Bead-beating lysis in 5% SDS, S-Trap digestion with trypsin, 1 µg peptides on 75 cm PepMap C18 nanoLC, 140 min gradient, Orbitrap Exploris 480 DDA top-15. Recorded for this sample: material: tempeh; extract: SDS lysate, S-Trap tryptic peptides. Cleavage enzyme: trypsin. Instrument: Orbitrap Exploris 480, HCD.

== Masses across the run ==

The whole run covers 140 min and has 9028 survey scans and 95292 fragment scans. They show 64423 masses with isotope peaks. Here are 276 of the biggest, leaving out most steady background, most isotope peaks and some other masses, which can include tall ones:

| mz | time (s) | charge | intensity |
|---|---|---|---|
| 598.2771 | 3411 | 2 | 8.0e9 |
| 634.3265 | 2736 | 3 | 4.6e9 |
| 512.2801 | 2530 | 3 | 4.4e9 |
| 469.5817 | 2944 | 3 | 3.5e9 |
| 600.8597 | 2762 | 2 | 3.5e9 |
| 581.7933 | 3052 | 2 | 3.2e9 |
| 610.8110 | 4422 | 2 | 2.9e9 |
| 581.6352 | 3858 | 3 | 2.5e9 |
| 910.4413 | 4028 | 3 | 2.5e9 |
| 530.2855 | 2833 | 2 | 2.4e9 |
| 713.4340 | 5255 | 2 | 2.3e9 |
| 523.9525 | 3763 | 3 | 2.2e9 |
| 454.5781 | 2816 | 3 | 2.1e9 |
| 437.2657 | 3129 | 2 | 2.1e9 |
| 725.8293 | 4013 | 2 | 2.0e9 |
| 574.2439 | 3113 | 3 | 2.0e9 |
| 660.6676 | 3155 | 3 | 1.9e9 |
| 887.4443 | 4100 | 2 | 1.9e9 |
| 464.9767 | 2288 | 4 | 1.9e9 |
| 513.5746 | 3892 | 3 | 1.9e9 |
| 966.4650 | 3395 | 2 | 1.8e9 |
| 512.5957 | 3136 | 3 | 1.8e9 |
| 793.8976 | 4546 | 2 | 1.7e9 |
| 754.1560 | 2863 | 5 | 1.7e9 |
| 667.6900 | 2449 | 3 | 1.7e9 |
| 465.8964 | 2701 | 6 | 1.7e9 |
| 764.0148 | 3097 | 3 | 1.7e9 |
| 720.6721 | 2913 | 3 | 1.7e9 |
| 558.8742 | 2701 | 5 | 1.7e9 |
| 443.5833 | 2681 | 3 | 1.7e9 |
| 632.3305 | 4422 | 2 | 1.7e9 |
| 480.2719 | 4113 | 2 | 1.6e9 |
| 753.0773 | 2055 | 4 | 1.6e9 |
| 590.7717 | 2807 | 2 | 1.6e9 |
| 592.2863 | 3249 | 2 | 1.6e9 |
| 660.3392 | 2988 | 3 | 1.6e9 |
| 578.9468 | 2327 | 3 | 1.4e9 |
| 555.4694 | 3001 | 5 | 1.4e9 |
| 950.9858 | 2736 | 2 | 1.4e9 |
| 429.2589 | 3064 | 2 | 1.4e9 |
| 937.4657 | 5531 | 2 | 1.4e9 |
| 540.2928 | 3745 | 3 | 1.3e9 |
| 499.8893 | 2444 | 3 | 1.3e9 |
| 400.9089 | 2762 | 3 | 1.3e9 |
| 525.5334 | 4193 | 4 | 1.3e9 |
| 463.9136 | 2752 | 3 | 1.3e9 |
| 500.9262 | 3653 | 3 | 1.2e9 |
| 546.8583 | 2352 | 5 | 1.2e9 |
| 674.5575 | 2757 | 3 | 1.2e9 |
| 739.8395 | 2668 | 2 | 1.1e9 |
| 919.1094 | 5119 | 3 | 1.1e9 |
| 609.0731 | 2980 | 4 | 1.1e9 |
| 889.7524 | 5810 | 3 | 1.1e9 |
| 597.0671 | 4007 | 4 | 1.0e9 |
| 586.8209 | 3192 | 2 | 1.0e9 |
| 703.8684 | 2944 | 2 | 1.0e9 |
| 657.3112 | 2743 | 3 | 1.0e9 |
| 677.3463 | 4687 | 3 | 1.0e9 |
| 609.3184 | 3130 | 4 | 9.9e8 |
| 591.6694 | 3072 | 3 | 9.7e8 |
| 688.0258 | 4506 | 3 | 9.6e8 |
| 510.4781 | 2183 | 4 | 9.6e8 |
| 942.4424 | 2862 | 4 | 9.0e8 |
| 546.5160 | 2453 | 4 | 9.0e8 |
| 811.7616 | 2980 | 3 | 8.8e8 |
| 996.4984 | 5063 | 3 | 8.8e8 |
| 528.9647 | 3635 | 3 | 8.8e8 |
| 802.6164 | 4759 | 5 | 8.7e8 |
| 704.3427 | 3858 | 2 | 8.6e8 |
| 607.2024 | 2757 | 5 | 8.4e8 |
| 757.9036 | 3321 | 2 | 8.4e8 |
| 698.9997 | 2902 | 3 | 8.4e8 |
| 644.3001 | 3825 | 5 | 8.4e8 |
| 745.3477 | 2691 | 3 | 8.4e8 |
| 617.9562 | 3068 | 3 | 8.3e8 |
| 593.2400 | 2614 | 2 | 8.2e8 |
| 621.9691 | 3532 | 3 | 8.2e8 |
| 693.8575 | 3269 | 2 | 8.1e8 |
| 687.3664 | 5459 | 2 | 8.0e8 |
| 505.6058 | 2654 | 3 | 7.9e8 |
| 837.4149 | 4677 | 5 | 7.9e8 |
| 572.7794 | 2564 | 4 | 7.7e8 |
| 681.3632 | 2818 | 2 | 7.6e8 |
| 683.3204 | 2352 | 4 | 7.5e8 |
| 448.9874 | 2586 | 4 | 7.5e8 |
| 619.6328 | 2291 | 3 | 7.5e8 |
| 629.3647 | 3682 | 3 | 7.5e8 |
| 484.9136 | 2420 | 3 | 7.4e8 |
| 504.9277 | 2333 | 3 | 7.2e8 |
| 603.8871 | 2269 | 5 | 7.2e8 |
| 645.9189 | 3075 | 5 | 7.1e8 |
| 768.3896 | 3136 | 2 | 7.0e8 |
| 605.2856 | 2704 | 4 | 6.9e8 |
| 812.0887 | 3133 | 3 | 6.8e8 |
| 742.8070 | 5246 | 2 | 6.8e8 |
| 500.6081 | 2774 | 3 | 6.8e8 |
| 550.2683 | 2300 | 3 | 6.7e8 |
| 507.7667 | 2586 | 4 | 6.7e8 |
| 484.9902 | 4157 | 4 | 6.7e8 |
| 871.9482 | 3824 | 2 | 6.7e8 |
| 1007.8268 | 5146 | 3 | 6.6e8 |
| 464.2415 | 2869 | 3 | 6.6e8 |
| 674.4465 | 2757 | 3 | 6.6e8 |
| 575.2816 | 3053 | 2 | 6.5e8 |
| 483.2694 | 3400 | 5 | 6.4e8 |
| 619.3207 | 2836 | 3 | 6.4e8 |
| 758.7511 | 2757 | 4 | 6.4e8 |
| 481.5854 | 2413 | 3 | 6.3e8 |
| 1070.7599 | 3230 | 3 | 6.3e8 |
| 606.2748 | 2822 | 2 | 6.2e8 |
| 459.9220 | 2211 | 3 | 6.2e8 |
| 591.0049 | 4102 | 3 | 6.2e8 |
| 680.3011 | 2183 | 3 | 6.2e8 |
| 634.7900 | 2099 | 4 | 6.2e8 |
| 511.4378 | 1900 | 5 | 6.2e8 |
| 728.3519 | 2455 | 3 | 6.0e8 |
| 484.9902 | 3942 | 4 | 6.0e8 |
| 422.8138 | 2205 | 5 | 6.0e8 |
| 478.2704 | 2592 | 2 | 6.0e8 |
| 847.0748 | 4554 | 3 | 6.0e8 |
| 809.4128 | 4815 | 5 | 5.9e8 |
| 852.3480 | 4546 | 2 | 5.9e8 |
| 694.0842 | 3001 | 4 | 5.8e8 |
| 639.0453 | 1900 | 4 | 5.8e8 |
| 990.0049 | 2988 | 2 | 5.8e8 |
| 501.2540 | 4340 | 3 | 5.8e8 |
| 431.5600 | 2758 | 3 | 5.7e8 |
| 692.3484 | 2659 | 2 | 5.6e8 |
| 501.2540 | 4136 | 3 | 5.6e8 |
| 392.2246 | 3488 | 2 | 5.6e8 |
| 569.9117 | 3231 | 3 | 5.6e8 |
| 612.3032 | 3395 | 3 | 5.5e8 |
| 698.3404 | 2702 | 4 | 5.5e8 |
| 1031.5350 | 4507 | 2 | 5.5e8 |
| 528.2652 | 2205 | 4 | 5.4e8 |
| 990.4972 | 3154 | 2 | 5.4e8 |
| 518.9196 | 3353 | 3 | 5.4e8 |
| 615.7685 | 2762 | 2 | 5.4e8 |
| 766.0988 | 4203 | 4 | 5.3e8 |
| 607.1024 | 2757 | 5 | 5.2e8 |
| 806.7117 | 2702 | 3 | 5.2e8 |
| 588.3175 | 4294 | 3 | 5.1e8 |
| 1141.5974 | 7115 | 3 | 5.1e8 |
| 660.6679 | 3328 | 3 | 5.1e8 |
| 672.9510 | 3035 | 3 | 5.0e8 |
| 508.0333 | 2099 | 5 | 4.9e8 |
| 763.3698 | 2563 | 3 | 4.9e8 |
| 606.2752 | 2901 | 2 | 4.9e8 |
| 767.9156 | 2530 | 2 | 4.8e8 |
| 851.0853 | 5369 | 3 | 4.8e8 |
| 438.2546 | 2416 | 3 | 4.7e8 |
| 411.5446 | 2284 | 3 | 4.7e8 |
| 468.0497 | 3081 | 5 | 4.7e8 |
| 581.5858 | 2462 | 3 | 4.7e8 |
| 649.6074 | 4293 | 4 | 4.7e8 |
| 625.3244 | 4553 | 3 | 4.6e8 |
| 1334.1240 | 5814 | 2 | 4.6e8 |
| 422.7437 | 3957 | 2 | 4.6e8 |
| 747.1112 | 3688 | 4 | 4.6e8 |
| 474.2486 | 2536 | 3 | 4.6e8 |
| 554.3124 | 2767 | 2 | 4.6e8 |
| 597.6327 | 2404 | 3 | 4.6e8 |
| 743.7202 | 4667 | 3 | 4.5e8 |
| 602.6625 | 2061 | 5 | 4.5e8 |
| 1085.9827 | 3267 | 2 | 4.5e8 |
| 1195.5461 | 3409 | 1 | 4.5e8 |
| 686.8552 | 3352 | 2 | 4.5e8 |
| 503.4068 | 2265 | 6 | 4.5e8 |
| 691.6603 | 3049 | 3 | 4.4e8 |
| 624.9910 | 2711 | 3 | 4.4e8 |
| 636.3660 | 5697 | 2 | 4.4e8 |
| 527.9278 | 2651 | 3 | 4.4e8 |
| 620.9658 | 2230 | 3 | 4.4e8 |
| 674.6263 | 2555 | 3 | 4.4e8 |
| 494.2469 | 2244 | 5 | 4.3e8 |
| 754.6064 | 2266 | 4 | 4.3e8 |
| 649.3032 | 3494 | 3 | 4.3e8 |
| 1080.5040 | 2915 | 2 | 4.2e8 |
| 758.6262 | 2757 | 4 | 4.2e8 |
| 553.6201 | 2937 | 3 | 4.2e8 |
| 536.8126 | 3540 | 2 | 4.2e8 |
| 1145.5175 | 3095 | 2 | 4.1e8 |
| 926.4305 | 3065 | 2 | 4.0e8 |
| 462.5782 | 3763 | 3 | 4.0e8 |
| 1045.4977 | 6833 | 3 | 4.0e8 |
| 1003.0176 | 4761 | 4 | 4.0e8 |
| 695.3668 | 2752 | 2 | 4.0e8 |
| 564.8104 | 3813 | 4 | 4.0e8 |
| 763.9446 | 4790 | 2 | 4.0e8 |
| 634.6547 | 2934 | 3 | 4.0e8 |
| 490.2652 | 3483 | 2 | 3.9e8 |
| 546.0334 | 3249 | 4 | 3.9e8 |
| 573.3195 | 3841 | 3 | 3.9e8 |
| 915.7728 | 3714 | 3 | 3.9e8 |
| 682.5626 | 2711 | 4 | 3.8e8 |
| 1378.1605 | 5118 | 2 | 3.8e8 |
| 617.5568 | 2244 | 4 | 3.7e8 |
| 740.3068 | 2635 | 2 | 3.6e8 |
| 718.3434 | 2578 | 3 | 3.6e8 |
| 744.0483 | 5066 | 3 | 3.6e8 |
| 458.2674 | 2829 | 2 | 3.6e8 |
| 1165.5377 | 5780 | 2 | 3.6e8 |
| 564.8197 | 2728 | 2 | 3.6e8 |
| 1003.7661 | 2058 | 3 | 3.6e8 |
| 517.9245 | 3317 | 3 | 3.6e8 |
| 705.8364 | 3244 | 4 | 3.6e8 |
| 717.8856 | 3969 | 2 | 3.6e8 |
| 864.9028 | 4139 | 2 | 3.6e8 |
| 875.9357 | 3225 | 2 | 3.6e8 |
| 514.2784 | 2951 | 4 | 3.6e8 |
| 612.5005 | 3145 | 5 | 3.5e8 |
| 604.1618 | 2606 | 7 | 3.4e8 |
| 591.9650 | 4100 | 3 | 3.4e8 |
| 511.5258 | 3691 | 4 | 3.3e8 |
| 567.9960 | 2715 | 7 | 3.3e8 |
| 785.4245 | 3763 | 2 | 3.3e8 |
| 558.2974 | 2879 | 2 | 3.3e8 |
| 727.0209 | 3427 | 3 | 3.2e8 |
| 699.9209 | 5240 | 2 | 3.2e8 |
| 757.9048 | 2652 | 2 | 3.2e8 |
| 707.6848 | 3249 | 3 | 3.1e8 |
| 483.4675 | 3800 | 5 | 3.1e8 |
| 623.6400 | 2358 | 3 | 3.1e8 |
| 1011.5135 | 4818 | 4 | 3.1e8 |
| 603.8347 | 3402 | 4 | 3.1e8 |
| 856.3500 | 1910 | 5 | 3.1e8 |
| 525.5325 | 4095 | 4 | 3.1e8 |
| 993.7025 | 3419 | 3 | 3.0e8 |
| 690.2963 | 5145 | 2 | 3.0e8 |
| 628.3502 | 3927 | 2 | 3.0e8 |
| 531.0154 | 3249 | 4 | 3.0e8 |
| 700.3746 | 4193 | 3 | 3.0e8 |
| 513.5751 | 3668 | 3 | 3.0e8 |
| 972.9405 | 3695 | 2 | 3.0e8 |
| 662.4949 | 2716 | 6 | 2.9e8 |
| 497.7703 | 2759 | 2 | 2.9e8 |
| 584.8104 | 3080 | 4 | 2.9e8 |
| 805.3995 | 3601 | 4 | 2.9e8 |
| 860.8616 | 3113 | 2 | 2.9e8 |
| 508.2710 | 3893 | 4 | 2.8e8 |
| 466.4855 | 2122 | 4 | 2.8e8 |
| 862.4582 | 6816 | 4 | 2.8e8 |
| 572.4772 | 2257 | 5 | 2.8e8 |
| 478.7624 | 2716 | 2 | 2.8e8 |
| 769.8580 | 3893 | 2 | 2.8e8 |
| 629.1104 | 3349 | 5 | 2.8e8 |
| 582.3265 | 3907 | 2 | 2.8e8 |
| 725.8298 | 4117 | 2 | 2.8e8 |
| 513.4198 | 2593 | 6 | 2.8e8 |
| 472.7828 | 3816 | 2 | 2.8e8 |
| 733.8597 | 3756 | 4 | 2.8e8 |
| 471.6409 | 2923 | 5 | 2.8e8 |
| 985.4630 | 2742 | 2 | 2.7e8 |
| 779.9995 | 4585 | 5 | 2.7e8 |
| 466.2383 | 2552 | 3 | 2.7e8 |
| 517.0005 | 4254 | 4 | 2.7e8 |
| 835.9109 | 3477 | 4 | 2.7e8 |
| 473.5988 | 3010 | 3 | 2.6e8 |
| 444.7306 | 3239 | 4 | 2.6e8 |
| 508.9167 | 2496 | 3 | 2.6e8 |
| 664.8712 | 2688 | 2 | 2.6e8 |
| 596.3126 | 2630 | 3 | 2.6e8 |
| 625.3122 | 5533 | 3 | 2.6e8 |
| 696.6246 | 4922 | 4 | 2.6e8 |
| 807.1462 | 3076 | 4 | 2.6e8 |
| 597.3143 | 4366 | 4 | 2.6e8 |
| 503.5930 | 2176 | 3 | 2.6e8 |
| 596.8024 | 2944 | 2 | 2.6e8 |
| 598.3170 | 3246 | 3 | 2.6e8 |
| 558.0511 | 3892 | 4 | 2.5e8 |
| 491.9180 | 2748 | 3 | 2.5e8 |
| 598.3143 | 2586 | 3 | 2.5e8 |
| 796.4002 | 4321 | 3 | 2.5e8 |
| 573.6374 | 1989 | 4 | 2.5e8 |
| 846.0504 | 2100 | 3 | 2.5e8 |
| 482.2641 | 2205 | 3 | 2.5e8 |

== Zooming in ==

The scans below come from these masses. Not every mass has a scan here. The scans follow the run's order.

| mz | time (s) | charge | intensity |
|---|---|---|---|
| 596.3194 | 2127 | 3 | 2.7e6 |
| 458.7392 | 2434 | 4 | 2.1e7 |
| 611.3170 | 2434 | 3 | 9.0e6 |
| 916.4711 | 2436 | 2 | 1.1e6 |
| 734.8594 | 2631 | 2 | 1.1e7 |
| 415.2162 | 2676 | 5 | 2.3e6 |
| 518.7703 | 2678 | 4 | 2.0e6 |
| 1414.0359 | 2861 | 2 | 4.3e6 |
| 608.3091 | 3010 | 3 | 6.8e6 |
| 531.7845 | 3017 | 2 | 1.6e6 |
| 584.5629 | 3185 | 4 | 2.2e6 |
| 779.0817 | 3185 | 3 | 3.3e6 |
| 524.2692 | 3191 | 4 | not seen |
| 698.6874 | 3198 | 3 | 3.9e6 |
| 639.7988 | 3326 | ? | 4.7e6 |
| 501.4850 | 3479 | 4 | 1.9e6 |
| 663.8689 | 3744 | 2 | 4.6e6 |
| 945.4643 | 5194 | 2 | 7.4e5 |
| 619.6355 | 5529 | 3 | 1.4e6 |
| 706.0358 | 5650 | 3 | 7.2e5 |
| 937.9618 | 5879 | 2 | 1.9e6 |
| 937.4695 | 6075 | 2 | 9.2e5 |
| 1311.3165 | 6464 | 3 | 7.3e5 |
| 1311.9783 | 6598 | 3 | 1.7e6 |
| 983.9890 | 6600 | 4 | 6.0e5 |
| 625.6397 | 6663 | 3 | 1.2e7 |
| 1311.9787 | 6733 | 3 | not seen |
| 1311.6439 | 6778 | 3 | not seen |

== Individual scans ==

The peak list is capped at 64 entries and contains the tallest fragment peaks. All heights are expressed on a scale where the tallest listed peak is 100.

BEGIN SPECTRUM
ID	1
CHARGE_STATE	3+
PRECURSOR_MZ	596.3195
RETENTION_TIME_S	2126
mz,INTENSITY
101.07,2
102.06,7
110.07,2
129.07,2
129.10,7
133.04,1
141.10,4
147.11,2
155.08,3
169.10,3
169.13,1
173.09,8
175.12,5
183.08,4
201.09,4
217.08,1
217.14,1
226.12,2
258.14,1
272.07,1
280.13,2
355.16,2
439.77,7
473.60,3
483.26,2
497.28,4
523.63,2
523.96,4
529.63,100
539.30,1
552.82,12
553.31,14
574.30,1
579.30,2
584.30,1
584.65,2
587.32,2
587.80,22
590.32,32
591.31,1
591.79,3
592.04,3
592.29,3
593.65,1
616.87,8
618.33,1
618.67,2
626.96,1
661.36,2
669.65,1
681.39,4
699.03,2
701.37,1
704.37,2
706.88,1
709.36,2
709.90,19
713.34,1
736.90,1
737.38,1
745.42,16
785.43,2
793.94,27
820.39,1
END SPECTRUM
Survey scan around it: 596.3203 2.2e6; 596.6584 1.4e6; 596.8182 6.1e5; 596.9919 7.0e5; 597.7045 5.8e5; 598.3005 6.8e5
Matches:
  EAPAGEKPEPVRTHLR, 0.90
Peak assignments:
101.07  AG-CO internal
102.06  a1
110.07  imm. H
129.07  AG internal
141.10  AP-CO internal
169.10  AP internal
173.09  a2
175.12  y1
183.08  b2-H2O
201.09  b2
226.12  PAG internal
258.14  EK internal
280.13  b3-H2O
355.16  PAGE internal
439.77  y7++
483.26  PAGEK internal
497.28  y13+++
529.63  y14+++
552.82  y9++
553.31  y15+++
590.32  p-H2O+++
616.87  y10++
681.39  y11++
709.90  y12++
736.90  y13-NH3++
745.42  y13++
785.43  y14-NH3++
793.94  y14++

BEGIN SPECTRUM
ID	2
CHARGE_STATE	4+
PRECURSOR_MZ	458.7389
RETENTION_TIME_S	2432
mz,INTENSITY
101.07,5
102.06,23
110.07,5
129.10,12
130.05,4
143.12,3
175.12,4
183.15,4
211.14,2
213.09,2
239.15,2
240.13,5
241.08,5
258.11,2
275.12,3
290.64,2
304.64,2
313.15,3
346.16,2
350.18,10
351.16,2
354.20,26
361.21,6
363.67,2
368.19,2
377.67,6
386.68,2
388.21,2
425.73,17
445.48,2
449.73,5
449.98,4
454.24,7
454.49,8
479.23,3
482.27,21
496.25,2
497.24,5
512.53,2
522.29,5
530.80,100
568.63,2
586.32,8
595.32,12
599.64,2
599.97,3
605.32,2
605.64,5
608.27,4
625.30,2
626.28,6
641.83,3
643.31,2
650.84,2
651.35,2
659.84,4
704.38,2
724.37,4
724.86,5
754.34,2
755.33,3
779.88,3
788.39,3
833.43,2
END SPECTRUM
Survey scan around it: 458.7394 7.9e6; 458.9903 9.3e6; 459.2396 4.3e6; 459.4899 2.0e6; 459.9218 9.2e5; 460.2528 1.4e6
Matches:
  QKQEEEPLEVQRYR, 0.99
Peak assignments:
101.07  a1
102.06  imm. E
175.12  y1
183.15  PL-CO internal
211.14  PL internal
239.15  b2-H2O
240.13  b2-NH3
258.11  QE internal
313.15  b5-H2O++
354.20  y8+++
361.21  y5++
368.19  b3-NH3
377.67  b6-H2O++
386.68  b6++
425.73  y6++
454.24  p-H2O++++
454.49  p-NH3++++
482.27  y7++
496.25  b4-H2O
497.24  b4-NH3
522.29  y8-NH3++
530.80  y8++
568.63  y13+++
586.32  y9-H2O++
595.32  y9++
605.32  y4-NH3
625.30  b5-H2O
626.28  b5-NH3
643.31  b5
650.84  y10-H2O++
659.84  y10++
704.38  y5-NH3
724.37  y11++
724.86  y11++ isotope
754.34  b6-H2O
755.33  b6-NH3
779.88  y12-NH3++
788.39  y12++
833.43  y6-NH3

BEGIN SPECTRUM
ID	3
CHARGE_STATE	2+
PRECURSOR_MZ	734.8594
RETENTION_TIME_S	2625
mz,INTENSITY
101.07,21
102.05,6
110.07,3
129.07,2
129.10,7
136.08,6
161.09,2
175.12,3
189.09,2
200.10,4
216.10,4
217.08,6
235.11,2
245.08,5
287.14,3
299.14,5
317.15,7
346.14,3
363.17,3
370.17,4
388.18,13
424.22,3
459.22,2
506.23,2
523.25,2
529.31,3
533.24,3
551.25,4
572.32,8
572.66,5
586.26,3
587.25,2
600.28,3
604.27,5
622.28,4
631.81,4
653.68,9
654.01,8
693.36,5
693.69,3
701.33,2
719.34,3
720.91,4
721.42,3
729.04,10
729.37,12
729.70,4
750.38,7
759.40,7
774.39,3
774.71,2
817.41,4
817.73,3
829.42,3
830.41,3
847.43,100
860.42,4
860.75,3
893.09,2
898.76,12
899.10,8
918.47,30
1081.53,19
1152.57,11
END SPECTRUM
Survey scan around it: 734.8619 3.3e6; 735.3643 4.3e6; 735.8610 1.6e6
Matches:
  TSQAYAPPNYQTK, 0.99
Peak assignments:
101.07  imm. Q
129.10  y1-H2O
136.08  imm. Y
161.09  a2
189.09  b2
200.10  QA internal
216.10  SQ internal
235.11  AY internal
287.14  SQA internal
299.14  b3-H2O
317.15  b3
363.17  QAY internal
370.17  b4-H2O
388.18  b4
424.22  y7++
523.25  a5
533.24  b5-H2O
551.25  b5
600.28  PPNYQ internal
604.27  b6-H2O
622.28  b6
631.81  y11-H2O++
701.33  b7-H2O
719.34  b7
750.38  y6
829.42  y7-H2O
830.41  y7-NH3
847.43  y7
918.47  y8
1081.53  y9
1152.57  y10

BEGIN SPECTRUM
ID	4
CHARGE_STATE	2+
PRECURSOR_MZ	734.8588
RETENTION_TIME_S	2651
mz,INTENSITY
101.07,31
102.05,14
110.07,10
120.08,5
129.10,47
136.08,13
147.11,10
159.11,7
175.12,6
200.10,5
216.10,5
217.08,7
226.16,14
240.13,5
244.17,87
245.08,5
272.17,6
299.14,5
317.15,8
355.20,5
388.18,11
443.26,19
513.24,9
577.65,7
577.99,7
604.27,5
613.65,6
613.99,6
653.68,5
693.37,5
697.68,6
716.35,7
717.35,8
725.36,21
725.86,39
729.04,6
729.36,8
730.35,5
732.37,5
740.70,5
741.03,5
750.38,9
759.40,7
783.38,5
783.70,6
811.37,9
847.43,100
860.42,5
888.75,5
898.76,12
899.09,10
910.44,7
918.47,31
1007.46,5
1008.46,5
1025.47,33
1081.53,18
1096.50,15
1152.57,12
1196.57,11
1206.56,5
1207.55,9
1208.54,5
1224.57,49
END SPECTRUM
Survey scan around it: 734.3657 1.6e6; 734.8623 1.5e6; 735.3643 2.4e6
The same precursor as scan 3 and at about the same time. Shared peaks include scan 3's b3, b4, y6, y7, y8, y9 and y10.
Matches:
  TSQAYAPPNYQTK, 0.99
Peak assignments:
101.07  imm. Q
129.10  y1-H2O
136.08  imm. Y
147.11  y1
299.14  b3-H2O
317.15  b3
388.18  b4
604.27  b6-H2O
725.86  p-H2O++
732.37  y6-H2O
750.38  y6
847.43  y7
918.47  y8
1081.53  y9
1152.57  y10

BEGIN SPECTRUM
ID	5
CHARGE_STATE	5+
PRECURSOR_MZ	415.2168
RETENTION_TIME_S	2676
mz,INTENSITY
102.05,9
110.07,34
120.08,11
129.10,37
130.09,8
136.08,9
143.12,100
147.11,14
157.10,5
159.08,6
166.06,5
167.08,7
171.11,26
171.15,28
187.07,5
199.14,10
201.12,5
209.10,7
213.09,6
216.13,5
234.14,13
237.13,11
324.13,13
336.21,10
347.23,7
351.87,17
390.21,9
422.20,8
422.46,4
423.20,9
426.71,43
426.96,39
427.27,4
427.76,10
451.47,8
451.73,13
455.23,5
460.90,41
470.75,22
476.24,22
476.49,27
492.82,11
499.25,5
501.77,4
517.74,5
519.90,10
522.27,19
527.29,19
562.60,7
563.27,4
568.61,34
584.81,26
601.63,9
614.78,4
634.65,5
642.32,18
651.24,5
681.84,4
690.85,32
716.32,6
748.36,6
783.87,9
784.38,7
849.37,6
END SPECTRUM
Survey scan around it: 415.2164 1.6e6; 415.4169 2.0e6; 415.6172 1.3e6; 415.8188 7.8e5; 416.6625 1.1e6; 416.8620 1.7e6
Matches:
  AVVVHADPDDLGRGGHELSK, 0.99
Peak assignments:
102.05  imm. E
110.07  imm. H
129.10  y1-H2O
130.09  y1-NH3
143.12  a2
147.11  y1
159.08  AD-CO internal
171.11  b2
171.15  VV-CO internal
187.07  AD internal
199.14  VV internal
201.12  LS internal
209.10  HA internal
213.09  DP internal
216.13  y2-H2O
234.14  y2
237.13  VH internal
324.13  HAD internal
336.21  VVH internal
347.23  y3
351.87  y10+++
390.21  y11+++
423.20  VHAD internal
460.90  y13+++
470.75  y9++
499.25  y14+++
527.29  y10++
568.61  y16+++
584.81  y11++
601.63  y17+++
634.65  y18+++
642.32  y12++
681.84  y13-H2O++
690.85  y13++
748.36  y14++

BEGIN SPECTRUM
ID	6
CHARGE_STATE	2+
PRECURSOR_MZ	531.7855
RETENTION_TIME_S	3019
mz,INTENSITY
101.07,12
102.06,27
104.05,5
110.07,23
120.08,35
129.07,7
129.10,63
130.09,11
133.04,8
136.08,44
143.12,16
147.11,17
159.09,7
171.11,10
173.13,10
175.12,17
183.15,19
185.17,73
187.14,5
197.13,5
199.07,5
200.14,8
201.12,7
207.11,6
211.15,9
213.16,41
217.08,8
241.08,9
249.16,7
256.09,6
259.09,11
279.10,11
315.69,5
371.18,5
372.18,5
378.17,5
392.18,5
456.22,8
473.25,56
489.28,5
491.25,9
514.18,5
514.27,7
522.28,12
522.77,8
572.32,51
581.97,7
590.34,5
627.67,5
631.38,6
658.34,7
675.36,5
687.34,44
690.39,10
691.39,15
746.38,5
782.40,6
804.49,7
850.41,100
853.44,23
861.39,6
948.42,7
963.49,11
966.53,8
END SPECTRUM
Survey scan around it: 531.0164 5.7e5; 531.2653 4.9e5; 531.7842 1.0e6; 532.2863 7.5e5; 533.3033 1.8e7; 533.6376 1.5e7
Matches:
  VLYDVPNSR, 0.95
Peak assignments:
136.08  imm. Y
175.12  y1
185.17  a2
197.13  VP internal
213.16  b2
279.10  YD internal
378.17  YDV internal
392.18  LYD internal
456.22  y4-NH3
473.25  y4
491.25  b4
572.32  y5
687.34  y6
850.41  y7
963.49  y8

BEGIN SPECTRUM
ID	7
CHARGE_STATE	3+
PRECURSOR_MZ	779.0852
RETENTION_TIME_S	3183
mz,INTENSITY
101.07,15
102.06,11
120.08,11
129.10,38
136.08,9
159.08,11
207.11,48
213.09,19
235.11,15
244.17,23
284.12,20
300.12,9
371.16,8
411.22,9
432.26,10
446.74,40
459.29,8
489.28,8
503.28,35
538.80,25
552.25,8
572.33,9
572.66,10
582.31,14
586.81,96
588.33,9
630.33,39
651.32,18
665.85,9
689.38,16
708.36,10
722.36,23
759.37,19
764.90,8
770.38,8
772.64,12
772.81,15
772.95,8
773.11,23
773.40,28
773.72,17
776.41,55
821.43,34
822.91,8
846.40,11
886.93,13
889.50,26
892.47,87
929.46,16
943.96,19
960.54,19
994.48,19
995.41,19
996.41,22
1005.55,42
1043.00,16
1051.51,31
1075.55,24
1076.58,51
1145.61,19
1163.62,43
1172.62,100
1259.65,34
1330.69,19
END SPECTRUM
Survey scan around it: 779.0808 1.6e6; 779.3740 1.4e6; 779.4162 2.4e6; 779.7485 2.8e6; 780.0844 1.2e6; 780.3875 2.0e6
Matches:
  SAQAGHVAVALASPDALSTESKPK, 0.99
Peak assignments:
101.07  imm. Q
102.06  imm. E
129.10  y1-H2O
159.08  b2
213.09  PD internal
244.17  y2
284.12  PDA internal
300.12  SPD internal
371.16  ASPD internal
411.22  b9++
446.74  b10++
459.29  y4
503.28  b11++
538.80  b12++
552.25  b6
582.31  b13++
586.81  y11++
630.33  y12++
651.32  b7
665.85  y13++
689.38  y6
722.36  b8
776.41  y7
821.43  b9
889.50  y8
892.47  b10
960.54  y9
1005.55  b11
1076.58  b12
1145.61  b13-H2O
1163.62  b13
1172.62  y11
1259.65  y12
1330.69  y13

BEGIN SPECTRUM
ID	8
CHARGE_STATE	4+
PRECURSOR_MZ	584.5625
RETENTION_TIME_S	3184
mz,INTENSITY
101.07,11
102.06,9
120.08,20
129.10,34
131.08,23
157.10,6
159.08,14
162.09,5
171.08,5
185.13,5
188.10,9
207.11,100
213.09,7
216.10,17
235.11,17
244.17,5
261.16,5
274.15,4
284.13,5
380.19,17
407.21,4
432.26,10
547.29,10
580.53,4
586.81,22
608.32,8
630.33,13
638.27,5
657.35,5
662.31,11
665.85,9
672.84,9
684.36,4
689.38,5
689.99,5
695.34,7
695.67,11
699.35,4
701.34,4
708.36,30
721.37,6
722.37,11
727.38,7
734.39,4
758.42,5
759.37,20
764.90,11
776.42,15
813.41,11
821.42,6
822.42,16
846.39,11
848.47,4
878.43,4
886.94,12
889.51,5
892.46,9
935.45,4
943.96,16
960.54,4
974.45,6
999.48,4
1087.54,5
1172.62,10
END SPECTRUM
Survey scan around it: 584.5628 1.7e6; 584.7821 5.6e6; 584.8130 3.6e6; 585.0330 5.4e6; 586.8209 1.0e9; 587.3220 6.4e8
Same neutral mass as scan 7, in a different charge state and at about the same time. Recurring here: scan 7's y2, y6, y7, y9, y11, y11++, y12++ and y13++.
Matches:
  SAQAGHVAVALASPDALSTESKPK, 0.99
Peak assignments:
101.07  imm. Q
102.06  imm. E
129.10  y1-H2O
131.08  a2
159.08  b2
244.17  y2
284.13  PDA internal
586.81  y11++
630.33  y12++
665.85  y13++
689.38  y6
776.42  y7
821.42  b9
892.46  b10
960.54  y9
1172.62  y11

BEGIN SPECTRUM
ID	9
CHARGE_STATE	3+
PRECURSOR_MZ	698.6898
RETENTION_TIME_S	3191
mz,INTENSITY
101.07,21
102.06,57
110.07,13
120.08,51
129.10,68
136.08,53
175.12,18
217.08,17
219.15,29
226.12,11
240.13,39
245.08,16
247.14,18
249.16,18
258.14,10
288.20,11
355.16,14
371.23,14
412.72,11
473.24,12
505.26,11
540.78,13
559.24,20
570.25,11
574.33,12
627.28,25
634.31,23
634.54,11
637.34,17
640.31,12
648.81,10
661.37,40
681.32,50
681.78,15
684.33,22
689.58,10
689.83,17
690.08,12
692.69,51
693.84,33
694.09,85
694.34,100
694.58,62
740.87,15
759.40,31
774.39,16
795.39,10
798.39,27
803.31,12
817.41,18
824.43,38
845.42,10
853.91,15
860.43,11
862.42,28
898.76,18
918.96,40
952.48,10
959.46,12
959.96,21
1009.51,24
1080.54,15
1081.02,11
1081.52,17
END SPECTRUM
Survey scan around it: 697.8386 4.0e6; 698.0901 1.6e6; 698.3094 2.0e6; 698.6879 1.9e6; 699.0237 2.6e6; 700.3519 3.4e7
Matches:
  EKLQDIASEAGQYSAEKAR, 0.99
Peak assignments:
101.07  imm. Q
102.06  a1
136.08  imm. Y
175.12  y1
240.13  b2-H2O
258.14  b2
371.23  b3
412.72  y7++
505.26  y9++
540.78  y10++
574.33  y5
648.81  y12++
661.37  y6
684.33  y13++
692.69  p-H2O+++
740.87  y14++
798.39  y15++
824.43  y7
853.91  y16-NH3++
862.42  y16++
918.96  y17++
952.48  y8
1009.51  y9
1080.54  y10

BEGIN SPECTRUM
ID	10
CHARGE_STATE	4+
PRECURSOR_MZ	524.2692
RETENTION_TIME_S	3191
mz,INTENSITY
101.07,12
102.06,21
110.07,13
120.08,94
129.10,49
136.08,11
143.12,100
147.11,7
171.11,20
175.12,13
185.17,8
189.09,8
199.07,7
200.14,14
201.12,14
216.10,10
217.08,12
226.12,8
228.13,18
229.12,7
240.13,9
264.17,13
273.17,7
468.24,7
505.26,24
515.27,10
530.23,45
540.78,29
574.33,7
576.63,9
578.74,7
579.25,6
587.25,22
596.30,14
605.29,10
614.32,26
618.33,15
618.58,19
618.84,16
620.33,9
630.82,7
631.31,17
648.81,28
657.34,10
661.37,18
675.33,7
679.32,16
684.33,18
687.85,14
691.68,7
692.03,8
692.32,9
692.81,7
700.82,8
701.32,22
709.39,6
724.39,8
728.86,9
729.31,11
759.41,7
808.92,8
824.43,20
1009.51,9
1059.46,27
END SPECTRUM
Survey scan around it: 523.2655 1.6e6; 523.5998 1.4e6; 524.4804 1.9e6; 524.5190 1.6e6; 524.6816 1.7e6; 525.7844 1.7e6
Same neutral mass as scan 9, in a different charge state and at about the same time. Shared peaks include scan 9's y5, y6, y7, y9, y9++, y10++, y12++ and y13++.
Matches:
  EKLQDIASEAGQYSAEKAR, 0.99
Peak assignments:
101.07  imm. Q
102.06  a1
136.08  imm. Y
175.12  y1
240.13  b2-H2O
468.24  y8-NH3++
505.26  y9++
540.78  y10++
574.33  y5
596.30  b5-H2O
605.29  y11++
614.32  b5
648.81  y12++
661.37  y6
675.33  y13-H2O++
684.33  y13++
709.39  b6-H2O
824.43  y7
1009.51  y9

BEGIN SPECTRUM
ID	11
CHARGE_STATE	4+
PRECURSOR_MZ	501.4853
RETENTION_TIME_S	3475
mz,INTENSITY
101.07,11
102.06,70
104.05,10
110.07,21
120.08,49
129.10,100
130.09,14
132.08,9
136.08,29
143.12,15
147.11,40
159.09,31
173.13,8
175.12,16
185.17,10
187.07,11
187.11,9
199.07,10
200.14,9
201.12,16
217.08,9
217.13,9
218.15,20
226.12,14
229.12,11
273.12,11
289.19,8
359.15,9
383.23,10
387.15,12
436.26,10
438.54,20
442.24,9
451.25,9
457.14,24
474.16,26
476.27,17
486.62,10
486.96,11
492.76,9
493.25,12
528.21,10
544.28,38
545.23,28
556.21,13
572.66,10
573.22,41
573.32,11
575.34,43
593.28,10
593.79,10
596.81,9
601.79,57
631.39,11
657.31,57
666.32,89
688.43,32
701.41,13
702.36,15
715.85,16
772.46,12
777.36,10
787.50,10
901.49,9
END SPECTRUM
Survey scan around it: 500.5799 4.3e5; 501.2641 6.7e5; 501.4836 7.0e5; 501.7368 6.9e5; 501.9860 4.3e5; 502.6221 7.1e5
Matches:
  WGDDVVEDGEEAKHFAAK, 0.99
Peak assignments:
102.06  imm. E
110.07  imm. H
120.08  imm. F
129.10  y1-H2O
130.09  y1-NH3
147.11  y1
159.09  imm. W
187.07  GE internal
200.14  y2-H2O
201.12  y2-NH3
218.15  y2
229.12  VE internal
289.19  y3
387.15  GDDV internal
436.26  y4
442.24  y8-H2O++
451.25  y8++
474.16  b4
544.28  y10++
573.32  y5
593.28  y11-NH3++
593.79  y11-NH3++ isotope
601.79  y11++
657.31  y12-H2O++
666.32  y12++
701.41  y6
715.85  y13++
901.49  y8

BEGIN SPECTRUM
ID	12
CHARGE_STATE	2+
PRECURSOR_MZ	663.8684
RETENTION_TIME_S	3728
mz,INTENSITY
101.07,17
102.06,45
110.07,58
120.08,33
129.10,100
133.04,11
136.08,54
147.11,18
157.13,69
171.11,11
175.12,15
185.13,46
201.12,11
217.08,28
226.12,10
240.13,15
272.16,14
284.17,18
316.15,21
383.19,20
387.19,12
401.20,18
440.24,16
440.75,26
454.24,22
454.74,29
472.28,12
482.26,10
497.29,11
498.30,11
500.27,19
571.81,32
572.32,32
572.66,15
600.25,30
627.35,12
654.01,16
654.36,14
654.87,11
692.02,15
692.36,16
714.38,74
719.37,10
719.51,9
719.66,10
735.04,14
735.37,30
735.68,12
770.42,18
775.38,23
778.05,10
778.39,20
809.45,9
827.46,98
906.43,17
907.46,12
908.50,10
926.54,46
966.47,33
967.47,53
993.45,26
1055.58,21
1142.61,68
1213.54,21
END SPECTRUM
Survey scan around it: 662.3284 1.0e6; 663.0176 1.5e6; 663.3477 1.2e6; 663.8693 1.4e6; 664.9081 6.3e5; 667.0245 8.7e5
Matches:
  ALSEVISETLHK, 0.99
Peak assignments:
102.06  imm. E
110.07  imm. H
129.10  y1-H2O
147.11  y1
157.13  a2
185.13  b2
201.12  LS internal
217.08  SE internal
272.16  b3
284.17  y2
316.15  SEV internal
383.19  b4-H2O
401.20  b4
472.28  a5
482.26  b5-H2O
498.30  y4
500.27  b5
571.81  y10++
627.35  y5
714.38  y6
809.45  y7-H2O
827.46  y7
926.54  y8
1055.58  y9
1142.61  y10

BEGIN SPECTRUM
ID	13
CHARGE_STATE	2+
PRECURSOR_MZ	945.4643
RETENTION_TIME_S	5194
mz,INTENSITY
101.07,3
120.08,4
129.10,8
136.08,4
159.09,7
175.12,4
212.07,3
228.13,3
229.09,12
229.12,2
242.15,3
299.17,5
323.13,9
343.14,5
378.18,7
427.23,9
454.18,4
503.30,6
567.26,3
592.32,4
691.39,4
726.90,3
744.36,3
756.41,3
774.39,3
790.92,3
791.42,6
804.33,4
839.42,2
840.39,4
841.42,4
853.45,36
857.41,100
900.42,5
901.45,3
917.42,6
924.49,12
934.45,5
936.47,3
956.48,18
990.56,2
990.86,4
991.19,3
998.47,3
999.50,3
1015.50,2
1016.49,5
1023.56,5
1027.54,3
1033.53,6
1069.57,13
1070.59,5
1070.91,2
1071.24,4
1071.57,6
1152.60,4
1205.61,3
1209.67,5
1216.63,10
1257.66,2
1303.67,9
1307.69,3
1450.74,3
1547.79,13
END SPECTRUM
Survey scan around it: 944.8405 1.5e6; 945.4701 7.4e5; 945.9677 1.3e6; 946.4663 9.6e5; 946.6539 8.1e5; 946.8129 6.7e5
Matches:
  NNNPFSFLVP(ox)PQESQR, 0.70
Peak assignments:
101.07  imm. Q
120.08  imm. F
175.12  y1
212.07  b2-NH3
229.09  b2
343.14  b3
592.32  PFSFL internal
691.39  PFSFLV internal
744.36  y6
774.39  y13++
804.33  b7-NH3
840.39  y7-NH3
857.41  y7
917.42  b8-NH3
934.45  b8
936.47  p-H2O++
956.48  y8
1015.50  b9-H2O
1016.49  b9-NH3
1069.57  y9
1216.63  y10
1303.67  y11
1450.74  y12
1547.79  y13

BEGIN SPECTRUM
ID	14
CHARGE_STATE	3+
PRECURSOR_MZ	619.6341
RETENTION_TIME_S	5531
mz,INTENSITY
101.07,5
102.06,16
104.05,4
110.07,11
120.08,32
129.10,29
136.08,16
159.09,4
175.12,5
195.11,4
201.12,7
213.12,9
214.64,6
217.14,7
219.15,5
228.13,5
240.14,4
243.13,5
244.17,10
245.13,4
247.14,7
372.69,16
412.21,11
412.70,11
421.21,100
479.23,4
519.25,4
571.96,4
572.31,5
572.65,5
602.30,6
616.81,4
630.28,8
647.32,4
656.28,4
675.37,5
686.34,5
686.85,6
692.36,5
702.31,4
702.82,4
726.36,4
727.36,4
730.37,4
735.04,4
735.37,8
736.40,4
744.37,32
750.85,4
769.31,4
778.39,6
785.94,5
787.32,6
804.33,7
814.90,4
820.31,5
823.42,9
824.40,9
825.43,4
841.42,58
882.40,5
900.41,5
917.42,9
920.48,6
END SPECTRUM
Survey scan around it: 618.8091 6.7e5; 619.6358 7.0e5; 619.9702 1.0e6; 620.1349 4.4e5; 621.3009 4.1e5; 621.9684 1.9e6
Matches:
  NNN(-nh3)PFSFLVPPQESQR, 0.45
  N(-nh3)NNPFSFLVPPQESQR, 0.10
  NN(-nh3)NPFSFLVPPQESQR, 0.10
Peak assignments for the first candidate:
101.07  imm. Q
102.06  imm. E
120.08  imm. F
175.12  y1
195.11  PP internal
217.14  PF-CO internal
245.13  PF internal
372.69  y6++
412.21  y7-H2O++
412.70  y7-NH3++
421.21  y7++
479.23  PFSF internal
519.25  y4
630.28  y5-NH3
647.32  y5
726.36  y6-H2O
744.37  y6
804.33  b7
814.90  y14++
823.42  y7-H2O
824.40  y7-NH3
841.42  y7
917.42  b8

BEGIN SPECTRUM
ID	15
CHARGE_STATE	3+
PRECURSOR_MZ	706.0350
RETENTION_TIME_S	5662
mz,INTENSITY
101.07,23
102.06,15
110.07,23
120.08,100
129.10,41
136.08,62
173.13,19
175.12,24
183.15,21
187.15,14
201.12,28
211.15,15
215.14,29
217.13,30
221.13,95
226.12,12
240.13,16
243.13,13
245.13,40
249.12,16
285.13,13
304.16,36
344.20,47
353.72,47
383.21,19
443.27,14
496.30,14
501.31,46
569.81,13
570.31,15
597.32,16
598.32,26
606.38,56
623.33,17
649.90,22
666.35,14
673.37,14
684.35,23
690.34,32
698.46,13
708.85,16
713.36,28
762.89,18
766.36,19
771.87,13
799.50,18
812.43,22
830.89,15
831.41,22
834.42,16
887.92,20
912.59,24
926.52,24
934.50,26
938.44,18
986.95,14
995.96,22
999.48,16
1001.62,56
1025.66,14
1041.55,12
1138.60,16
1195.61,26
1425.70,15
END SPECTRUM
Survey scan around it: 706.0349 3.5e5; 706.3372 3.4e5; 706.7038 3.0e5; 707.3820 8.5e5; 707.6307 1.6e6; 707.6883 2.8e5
Matches:
  TFPFVVTEGPDGYPLIHAR, 0.99
Peak assignments:
102.06  imm. E
110.07  imm. H
120.08  imm. F
136.08  imm. Y
175.12  y1
221.13  a2
249.12  b2
344.20  PFV internal
353.72  y6++
383.21  y3
496.30  y4
569.81  y10++
570.31  y10++ isotope
598.32  y11++
623.33  y17+++
673.37  b6-H2O
713.36  y13++
762.89  y14++
812.43  y15++
926.52  y8
934.50  y17++
1041.55  y9
1138.60  y10
1195.61  y11
1425.70  y13

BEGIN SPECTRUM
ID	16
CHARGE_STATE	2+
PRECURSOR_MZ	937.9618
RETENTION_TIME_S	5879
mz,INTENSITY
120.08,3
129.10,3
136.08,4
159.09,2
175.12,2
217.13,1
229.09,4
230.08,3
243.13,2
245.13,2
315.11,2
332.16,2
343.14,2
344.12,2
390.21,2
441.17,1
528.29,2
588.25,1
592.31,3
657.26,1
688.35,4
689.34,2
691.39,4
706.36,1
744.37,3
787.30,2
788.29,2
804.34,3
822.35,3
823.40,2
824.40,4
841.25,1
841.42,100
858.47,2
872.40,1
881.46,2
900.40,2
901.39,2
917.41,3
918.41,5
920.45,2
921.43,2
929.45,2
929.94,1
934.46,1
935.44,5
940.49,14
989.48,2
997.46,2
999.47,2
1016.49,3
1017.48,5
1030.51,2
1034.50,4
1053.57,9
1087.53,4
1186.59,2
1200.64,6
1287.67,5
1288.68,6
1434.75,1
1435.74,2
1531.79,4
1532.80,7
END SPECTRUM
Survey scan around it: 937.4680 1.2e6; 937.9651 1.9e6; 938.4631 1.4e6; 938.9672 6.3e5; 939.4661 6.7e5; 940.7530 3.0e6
Matches:
  NNN(deam)PFSFLVPPQESQR, 0.35
  N(deam)NNPFSFLVPPQESQR, 0.35
  NN(deam)NPFSFLVPPQESQR, 0.30
Peak assignments for the first candidate:
120.08  imm. F
175.12  y1
217.13  PF-CO internal
229.09  b2
230.08  NN(deam) internal
245.13  PF internal
332.16  PFS internal
344.12  b3
390.21  y3
441.17  b4
588.25  b5
592.31  y10-NH3++
657.26  b6-H2O
744.37  y6
804.34  b7-H2O
822.35  b7
824.40  y7-NH3
841.42  y7
917.41  b8-H2O
929.45  p-NH3++
935.44  b8
940.49  y8
1016.49  b9-H2O
1034.50  b9
1053.57  y9
1200.64  y10
1287.67  y11
1288.68  y11 isotope
1434.75  y12
1435.74  y12 isotope
1531.79  y13

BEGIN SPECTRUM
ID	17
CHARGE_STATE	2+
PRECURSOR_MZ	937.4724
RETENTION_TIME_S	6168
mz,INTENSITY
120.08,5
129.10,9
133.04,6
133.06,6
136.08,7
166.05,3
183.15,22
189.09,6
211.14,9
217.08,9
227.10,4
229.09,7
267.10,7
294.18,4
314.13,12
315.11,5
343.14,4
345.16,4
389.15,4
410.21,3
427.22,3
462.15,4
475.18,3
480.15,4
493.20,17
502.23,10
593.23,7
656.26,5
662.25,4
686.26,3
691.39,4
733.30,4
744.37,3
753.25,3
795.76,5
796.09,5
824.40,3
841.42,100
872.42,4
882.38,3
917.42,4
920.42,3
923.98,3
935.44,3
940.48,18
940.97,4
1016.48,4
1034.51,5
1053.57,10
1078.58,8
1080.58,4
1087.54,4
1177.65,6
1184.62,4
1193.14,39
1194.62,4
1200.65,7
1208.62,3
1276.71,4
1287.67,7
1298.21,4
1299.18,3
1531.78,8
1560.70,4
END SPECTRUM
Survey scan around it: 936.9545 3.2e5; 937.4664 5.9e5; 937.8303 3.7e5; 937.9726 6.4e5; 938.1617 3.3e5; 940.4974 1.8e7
Matches:
  NNNPFSFLVPPQESQR, 0.90
Peak assignments:
120.08  imm. F
229.09  b2
294.18  VPP internal
343.14  b3
502.23  y4-NH3
744.37  y6
841.42  y7
917.42  b8-NH3
940.48  y8
1016.48  b9-NH3
1053.57  y9
1200.65  y10
1287.67  y11
1531.78  y13

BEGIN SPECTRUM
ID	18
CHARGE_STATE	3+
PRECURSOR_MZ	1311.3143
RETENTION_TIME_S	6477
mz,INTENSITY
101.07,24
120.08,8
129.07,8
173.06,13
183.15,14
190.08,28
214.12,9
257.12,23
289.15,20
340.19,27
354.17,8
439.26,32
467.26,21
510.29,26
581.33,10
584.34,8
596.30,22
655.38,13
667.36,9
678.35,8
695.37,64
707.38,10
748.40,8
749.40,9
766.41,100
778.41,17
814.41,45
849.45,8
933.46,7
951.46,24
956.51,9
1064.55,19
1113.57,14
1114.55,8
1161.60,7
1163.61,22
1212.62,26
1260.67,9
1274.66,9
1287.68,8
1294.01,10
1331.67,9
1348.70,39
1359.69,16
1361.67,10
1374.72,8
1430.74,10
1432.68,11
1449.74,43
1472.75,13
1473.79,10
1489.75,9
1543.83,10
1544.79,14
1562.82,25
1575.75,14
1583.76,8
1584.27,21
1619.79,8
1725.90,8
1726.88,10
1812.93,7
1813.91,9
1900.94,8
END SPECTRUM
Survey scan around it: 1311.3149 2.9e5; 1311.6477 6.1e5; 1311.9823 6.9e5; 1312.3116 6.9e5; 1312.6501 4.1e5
Matches:
  AGQPIEVAPSYVFLASNQC(cam)SSYITGQVLHPNGGTVVNG, 0.99
Peak assignments:
101.07  a2
120.08  imm. F
129.07  b2
173.06  y2-NH3
190.08  y2
214.12  VN internal
257.12  b3
289.15  y3
340.19  PIE internal
354.17  b4
439.26  PIEV internal
467.26  b5
510.29  PIEVA internal
596.30  b6
678.35  b7-NH3
695.37  b7
707.38  PSYVFL internal
748.40  b8-H2O
766.41  b8
814.41  y9
933.46  b10-NH3
951.46  y10
1064.55  y11
1163.61  y12
1212.62  b12
1274.66  y13-NH3
1331.67  y14-NH3
1348.70  y14
1359.69  b13
1449.74  y15
1562.82  y16
1583.76  y30++
1584.27  y30++ isotope
1725.90  y17
1726.88  b17-H2O
1812.93  y18

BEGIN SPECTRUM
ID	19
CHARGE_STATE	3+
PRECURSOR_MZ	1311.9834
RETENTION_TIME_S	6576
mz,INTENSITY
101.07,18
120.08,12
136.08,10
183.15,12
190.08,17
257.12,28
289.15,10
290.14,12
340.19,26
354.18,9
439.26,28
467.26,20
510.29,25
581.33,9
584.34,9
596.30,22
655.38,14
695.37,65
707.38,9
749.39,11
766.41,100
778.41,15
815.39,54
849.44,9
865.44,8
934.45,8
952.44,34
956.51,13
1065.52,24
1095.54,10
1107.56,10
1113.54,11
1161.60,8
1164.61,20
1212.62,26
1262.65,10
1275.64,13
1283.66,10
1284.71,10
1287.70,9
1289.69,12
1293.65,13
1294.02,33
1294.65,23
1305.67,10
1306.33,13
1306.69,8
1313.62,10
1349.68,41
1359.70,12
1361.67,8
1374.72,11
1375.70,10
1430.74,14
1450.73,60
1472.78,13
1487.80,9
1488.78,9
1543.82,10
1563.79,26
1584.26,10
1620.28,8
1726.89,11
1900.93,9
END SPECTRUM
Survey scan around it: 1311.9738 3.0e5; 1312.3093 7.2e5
Matches:
  AGQPIEVAPSYVFLASNQC(cam)SSYITGQVLHPN(deam)GGTVVNG via the M+1 peak, 0.85
Peak assignments:
101.07  a2
120.08  imm. F
136.08  imm. Y
190.08  y2
257.12  b3
289.15  y3
340.19  PIE internal
354.18  b4
439.26  PIEV internal
467.26  b5
510.29  PIEVA internal
596.30  b6
695.37  b7
707.38  PSYVFL internal
749.39  b8-NH3
766.41  b8
815.39  y9
934.45  y10-H2O
952.44  y10
1065.52  y11
1095.54  b11-H2O
1113.54  b11
1164.61  y12
1212.62  b12
1275.64  y13-NH3
1349.68  y14
1359.70  b13
1450.73  y15
1472.78  b14
1543.82  b15
1563.79  y16
1584.26  y30++
1726.89  y17
1900.93  y19

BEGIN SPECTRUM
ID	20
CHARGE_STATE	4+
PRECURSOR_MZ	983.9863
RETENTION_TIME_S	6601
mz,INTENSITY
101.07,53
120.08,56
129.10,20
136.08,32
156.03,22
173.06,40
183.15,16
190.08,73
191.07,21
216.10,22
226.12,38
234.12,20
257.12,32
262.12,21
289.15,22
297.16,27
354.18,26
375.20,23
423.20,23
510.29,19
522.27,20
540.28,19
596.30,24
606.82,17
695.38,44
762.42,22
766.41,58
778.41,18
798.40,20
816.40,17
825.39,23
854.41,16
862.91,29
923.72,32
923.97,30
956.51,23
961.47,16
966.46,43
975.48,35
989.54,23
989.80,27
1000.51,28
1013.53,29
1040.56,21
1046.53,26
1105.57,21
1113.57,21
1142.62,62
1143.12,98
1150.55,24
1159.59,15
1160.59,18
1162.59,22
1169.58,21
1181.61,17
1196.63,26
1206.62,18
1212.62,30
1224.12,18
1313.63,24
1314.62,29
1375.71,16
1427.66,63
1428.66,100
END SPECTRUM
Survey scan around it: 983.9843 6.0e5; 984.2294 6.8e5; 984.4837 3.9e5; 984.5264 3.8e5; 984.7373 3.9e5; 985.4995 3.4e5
Matches:
  AGQPIEVAPSYVFLASNQC(cam)SSYITGQVLHPN(deam)GGTVVNG, 0.35
  AGQPIEVAPSYVFLASN(deam)QC(cam)SSYITGQVLHPNGGTVVNG, 0.05
Peak assignments for the first candidate:
101.07  a2
120.08  imm. F
136.08  imm. Y
173.06  y2-NH3
190.08  y2
216.10  GGT internal
257.12  b3
289.15  y3
354.18  b4
510.29  PIEVA internal
596.30  b6
695.38  b7
766.41  b8
1113.57  b11
1212.62  b12

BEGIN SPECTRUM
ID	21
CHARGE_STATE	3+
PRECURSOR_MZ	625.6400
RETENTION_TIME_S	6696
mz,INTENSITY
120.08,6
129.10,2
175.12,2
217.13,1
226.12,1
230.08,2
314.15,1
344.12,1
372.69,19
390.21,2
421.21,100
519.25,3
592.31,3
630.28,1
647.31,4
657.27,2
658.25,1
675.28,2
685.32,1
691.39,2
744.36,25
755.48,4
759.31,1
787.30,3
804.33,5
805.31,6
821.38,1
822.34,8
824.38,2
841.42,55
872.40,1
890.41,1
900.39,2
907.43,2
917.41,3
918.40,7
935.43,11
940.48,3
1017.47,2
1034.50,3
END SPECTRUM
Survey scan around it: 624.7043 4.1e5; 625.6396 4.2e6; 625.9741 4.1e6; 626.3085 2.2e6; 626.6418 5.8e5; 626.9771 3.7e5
Relative to scan 17, this peptide measures about 0.97 Da heavier. Shared peaks include that scan's y6, y7 and y8.
Matches:
  NN(deam)NPFSFLVPPQESQR, 0.70
  N(deam)NNPFSFLVPPQESQR, 0.25
Peak assignments for the first candidate:
120.08  imm. F
175.12  y1
226.12  PQ internal
230.08  b2
344.12  b3
372.69  y6++
390.21  y3
421.21  y7++
519.25  y4
592.31  y10-NH3++
630.28  y5-NH3
647.31  y5
657.27  b6-H2O
658.25  b6-NH3
675.28  b6
744.36  y6
804.33  b7-H2O
805.31  b7-NH3
822.34  b7
824.38  y7-NH3
841.42  y7
907.43  a8
917.41  b8-H2O
918.40  b8-NH3
935.43  b8
940.48  y8
1017.47  b9-NH3
1034.50  b9

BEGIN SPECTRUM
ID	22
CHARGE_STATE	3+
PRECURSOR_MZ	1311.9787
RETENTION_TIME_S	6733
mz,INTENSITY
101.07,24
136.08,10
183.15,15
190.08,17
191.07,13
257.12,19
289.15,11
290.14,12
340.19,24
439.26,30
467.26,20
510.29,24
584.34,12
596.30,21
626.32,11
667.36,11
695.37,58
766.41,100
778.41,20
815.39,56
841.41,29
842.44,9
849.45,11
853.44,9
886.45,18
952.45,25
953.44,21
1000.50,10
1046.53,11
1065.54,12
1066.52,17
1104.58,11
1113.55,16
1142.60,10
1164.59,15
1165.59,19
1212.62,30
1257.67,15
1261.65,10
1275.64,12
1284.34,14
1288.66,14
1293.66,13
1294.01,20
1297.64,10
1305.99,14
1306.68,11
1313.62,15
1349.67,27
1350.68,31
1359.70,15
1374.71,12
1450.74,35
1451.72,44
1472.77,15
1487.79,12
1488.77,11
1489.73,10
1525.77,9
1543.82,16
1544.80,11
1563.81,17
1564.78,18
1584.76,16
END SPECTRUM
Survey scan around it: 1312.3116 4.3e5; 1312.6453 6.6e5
Matches:
  AGQPIEVAPSYVFLASNQC(cam)SSYITGQVLHPN(deam)GGTVVNG via the M+1 peak, 0.30
  AGQPIEVAPSYVFLASN(deam)QC(cam)SSYITGQVLHPN(deam)GGTVVNG, 0.15
  AGQPIEVAPSYVFLASN(deam)QC(cam)SSYITGQVLHPNGGTVVN(deam)G, 0.10
  AGQPIEVAPSYVFLASNQC(cam)SSYITGQ(deam)VLHPN(deam)GGTVVNG, 0.10
Peak assignments for the first candidate:
101.07  a2
136.08  imm. Y
190.08  y2
257.12  b3
289.15  y3
340.19  PIE internal
439.26  PIEV internal
467.26  b5
510.29  PIEVA internal
596.30  b6
695.37  b7
766.41  b8
815.39  y9
952.45  y10
1065.54  y11
1113.55  b11
1164.59  y12
1165.59  y12 isotope
1212.62  b12
1275.64  y13-NH3
1305.99  p-NH3+++
1349.67  y14
1350.68  y14 isotope
1359.70  b13
1450.74  y15
1472.77  b14
1543.82  b15
1563.81  y16

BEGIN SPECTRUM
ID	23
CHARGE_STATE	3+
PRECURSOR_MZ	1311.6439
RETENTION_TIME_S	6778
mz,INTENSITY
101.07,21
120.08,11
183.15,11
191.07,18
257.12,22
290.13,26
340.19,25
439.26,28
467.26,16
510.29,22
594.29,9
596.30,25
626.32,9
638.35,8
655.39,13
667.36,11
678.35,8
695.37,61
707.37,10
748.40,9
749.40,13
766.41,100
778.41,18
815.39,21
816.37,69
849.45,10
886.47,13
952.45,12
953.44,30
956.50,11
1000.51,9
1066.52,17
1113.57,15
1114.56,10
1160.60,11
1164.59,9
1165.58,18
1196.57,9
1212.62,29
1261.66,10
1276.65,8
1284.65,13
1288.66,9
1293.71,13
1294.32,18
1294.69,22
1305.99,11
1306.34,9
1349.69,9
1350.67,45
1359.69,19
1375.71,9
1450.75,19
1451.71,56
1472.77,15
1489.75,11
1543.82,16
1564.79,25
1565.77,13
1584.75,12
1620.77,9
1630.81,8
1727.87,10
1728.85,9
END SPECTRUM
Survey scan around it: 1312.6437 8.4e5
Relative to scan 18, the neutral mass is about 0.99 Da heavier. Shared peaks include that scan's b3, b5, b6, b7, b8, b12 and b13. Shifted by that mass: that scan's y2 to 191.07, y3 to 290.13, y9 to 815.39, y10 to 952.45, y12 to 1164.59.
Matches:
  AGQPIEVAPSYVFLASNQC(cam)SSYITGQVLHPNGGTVVN(deam)G, 0.85
Peak assignments:
101.07  a2
120.08  imm. F
191.07  y2
257.12  b3
290.13  y3
340.19  PIE internal
439.26  PIEV internal
467.26  b5
510.29  PIEVA internal
594.29  PSYVF internal
596.30  b6
678.35  b7-NH3
695.37  b7
707.37  PSYVFL internal
748.40  b8-H2O
766.41  b8
815.39  y9
952.45  y10
1113.57  b11
1164.59  y12
1212.62  b12
1305.99  p-NH3+++
1349.69  y14
1359.69  b13
1450.75  y15
1472.77  b14
1543.82  b15
1727.87  b17-NH3

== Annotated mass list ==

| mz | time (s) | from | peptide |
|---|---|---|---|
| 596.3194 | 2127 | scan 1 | EAPAGEKPEPVRTHLR |
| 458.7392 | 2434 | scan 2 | QKQEEEPLEVQRYR |
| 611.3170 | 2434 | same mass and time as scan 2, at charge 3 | QKQEEEPLEVQRYR |
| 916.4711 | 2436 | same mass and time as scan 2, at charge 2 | QKQEEEPLEVQRYR |
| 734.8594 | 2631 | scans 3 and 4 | TSQAYAPPNYQTK |
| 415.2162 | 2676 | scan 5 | AVVVHADPDDLGRGGHELSK |
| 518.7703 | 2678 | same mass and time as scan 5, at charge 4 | AVVVHADPDDLGRGGHELSK |
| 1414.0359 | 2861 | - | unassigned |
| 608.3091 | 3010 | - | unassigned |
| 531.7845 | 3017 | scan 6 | VLYDVPNSR |
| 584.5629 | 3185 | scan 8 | SAQAGHVAVALASPDALSTESKPK |
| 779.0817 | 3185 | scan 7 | SAQAGHVAVALASPDALSTESKPK |
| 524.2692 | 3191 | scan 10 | EKLQDIASEAGQYSAEKAR |
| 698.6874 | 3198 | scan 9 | EKLQDIASEAGQYSAEKAR |
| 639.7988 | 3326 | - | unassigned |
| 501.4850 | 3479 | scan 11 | WGDDVVEDGEEAKHFAAK |
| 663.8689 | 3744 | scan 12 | ALSEVISETLHK |
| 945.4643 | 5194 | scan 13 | NNNPFSFLVP(ox)PQESQR (uncertain) |
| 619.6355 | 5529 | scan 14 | NNN(-nh3)PFSFLVPPQESQR (only a guess) |
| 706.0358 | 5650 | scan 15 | TFPFVVTEGPDGYPLIHAR |
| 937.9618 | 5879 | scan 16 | NNN(deam)PFSFLVPPQESQR (site uncertain) |
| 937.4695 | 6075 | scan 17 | NNNPFSFLVPPQESQR |
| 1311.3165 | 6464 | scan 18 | AGQPIEVAPSYVFLASNQC(cam)SSYITGQVLHPNGGTVVNG |
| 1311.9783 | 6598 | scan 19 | AGQPIEVAPSYVFLASNQC(cam)SSYITGQVLHPN(deam)GGTVVNG via the M+1 peak |
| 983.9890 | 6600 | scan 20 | AGQPIEVAPSYVFLASNQC(cam)SSYITGQVLHPN(deam)GGTVVNG (only a guess) |
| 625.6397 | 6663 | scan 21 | NN(deam)NPFSFLVPPQESQR (site uncertain) |
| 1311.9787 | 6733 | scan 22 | AGQPIEVAPSYVFLASNQC(cam)SSYITGQVLHPN(deam)GGTVVNG via the M+1 peak (only a guess) |
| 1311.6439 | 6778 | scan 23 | AGQPIEVAPSYVFLASNQC(cam)SSYITGQVLHPNGGTVVN(deam)G |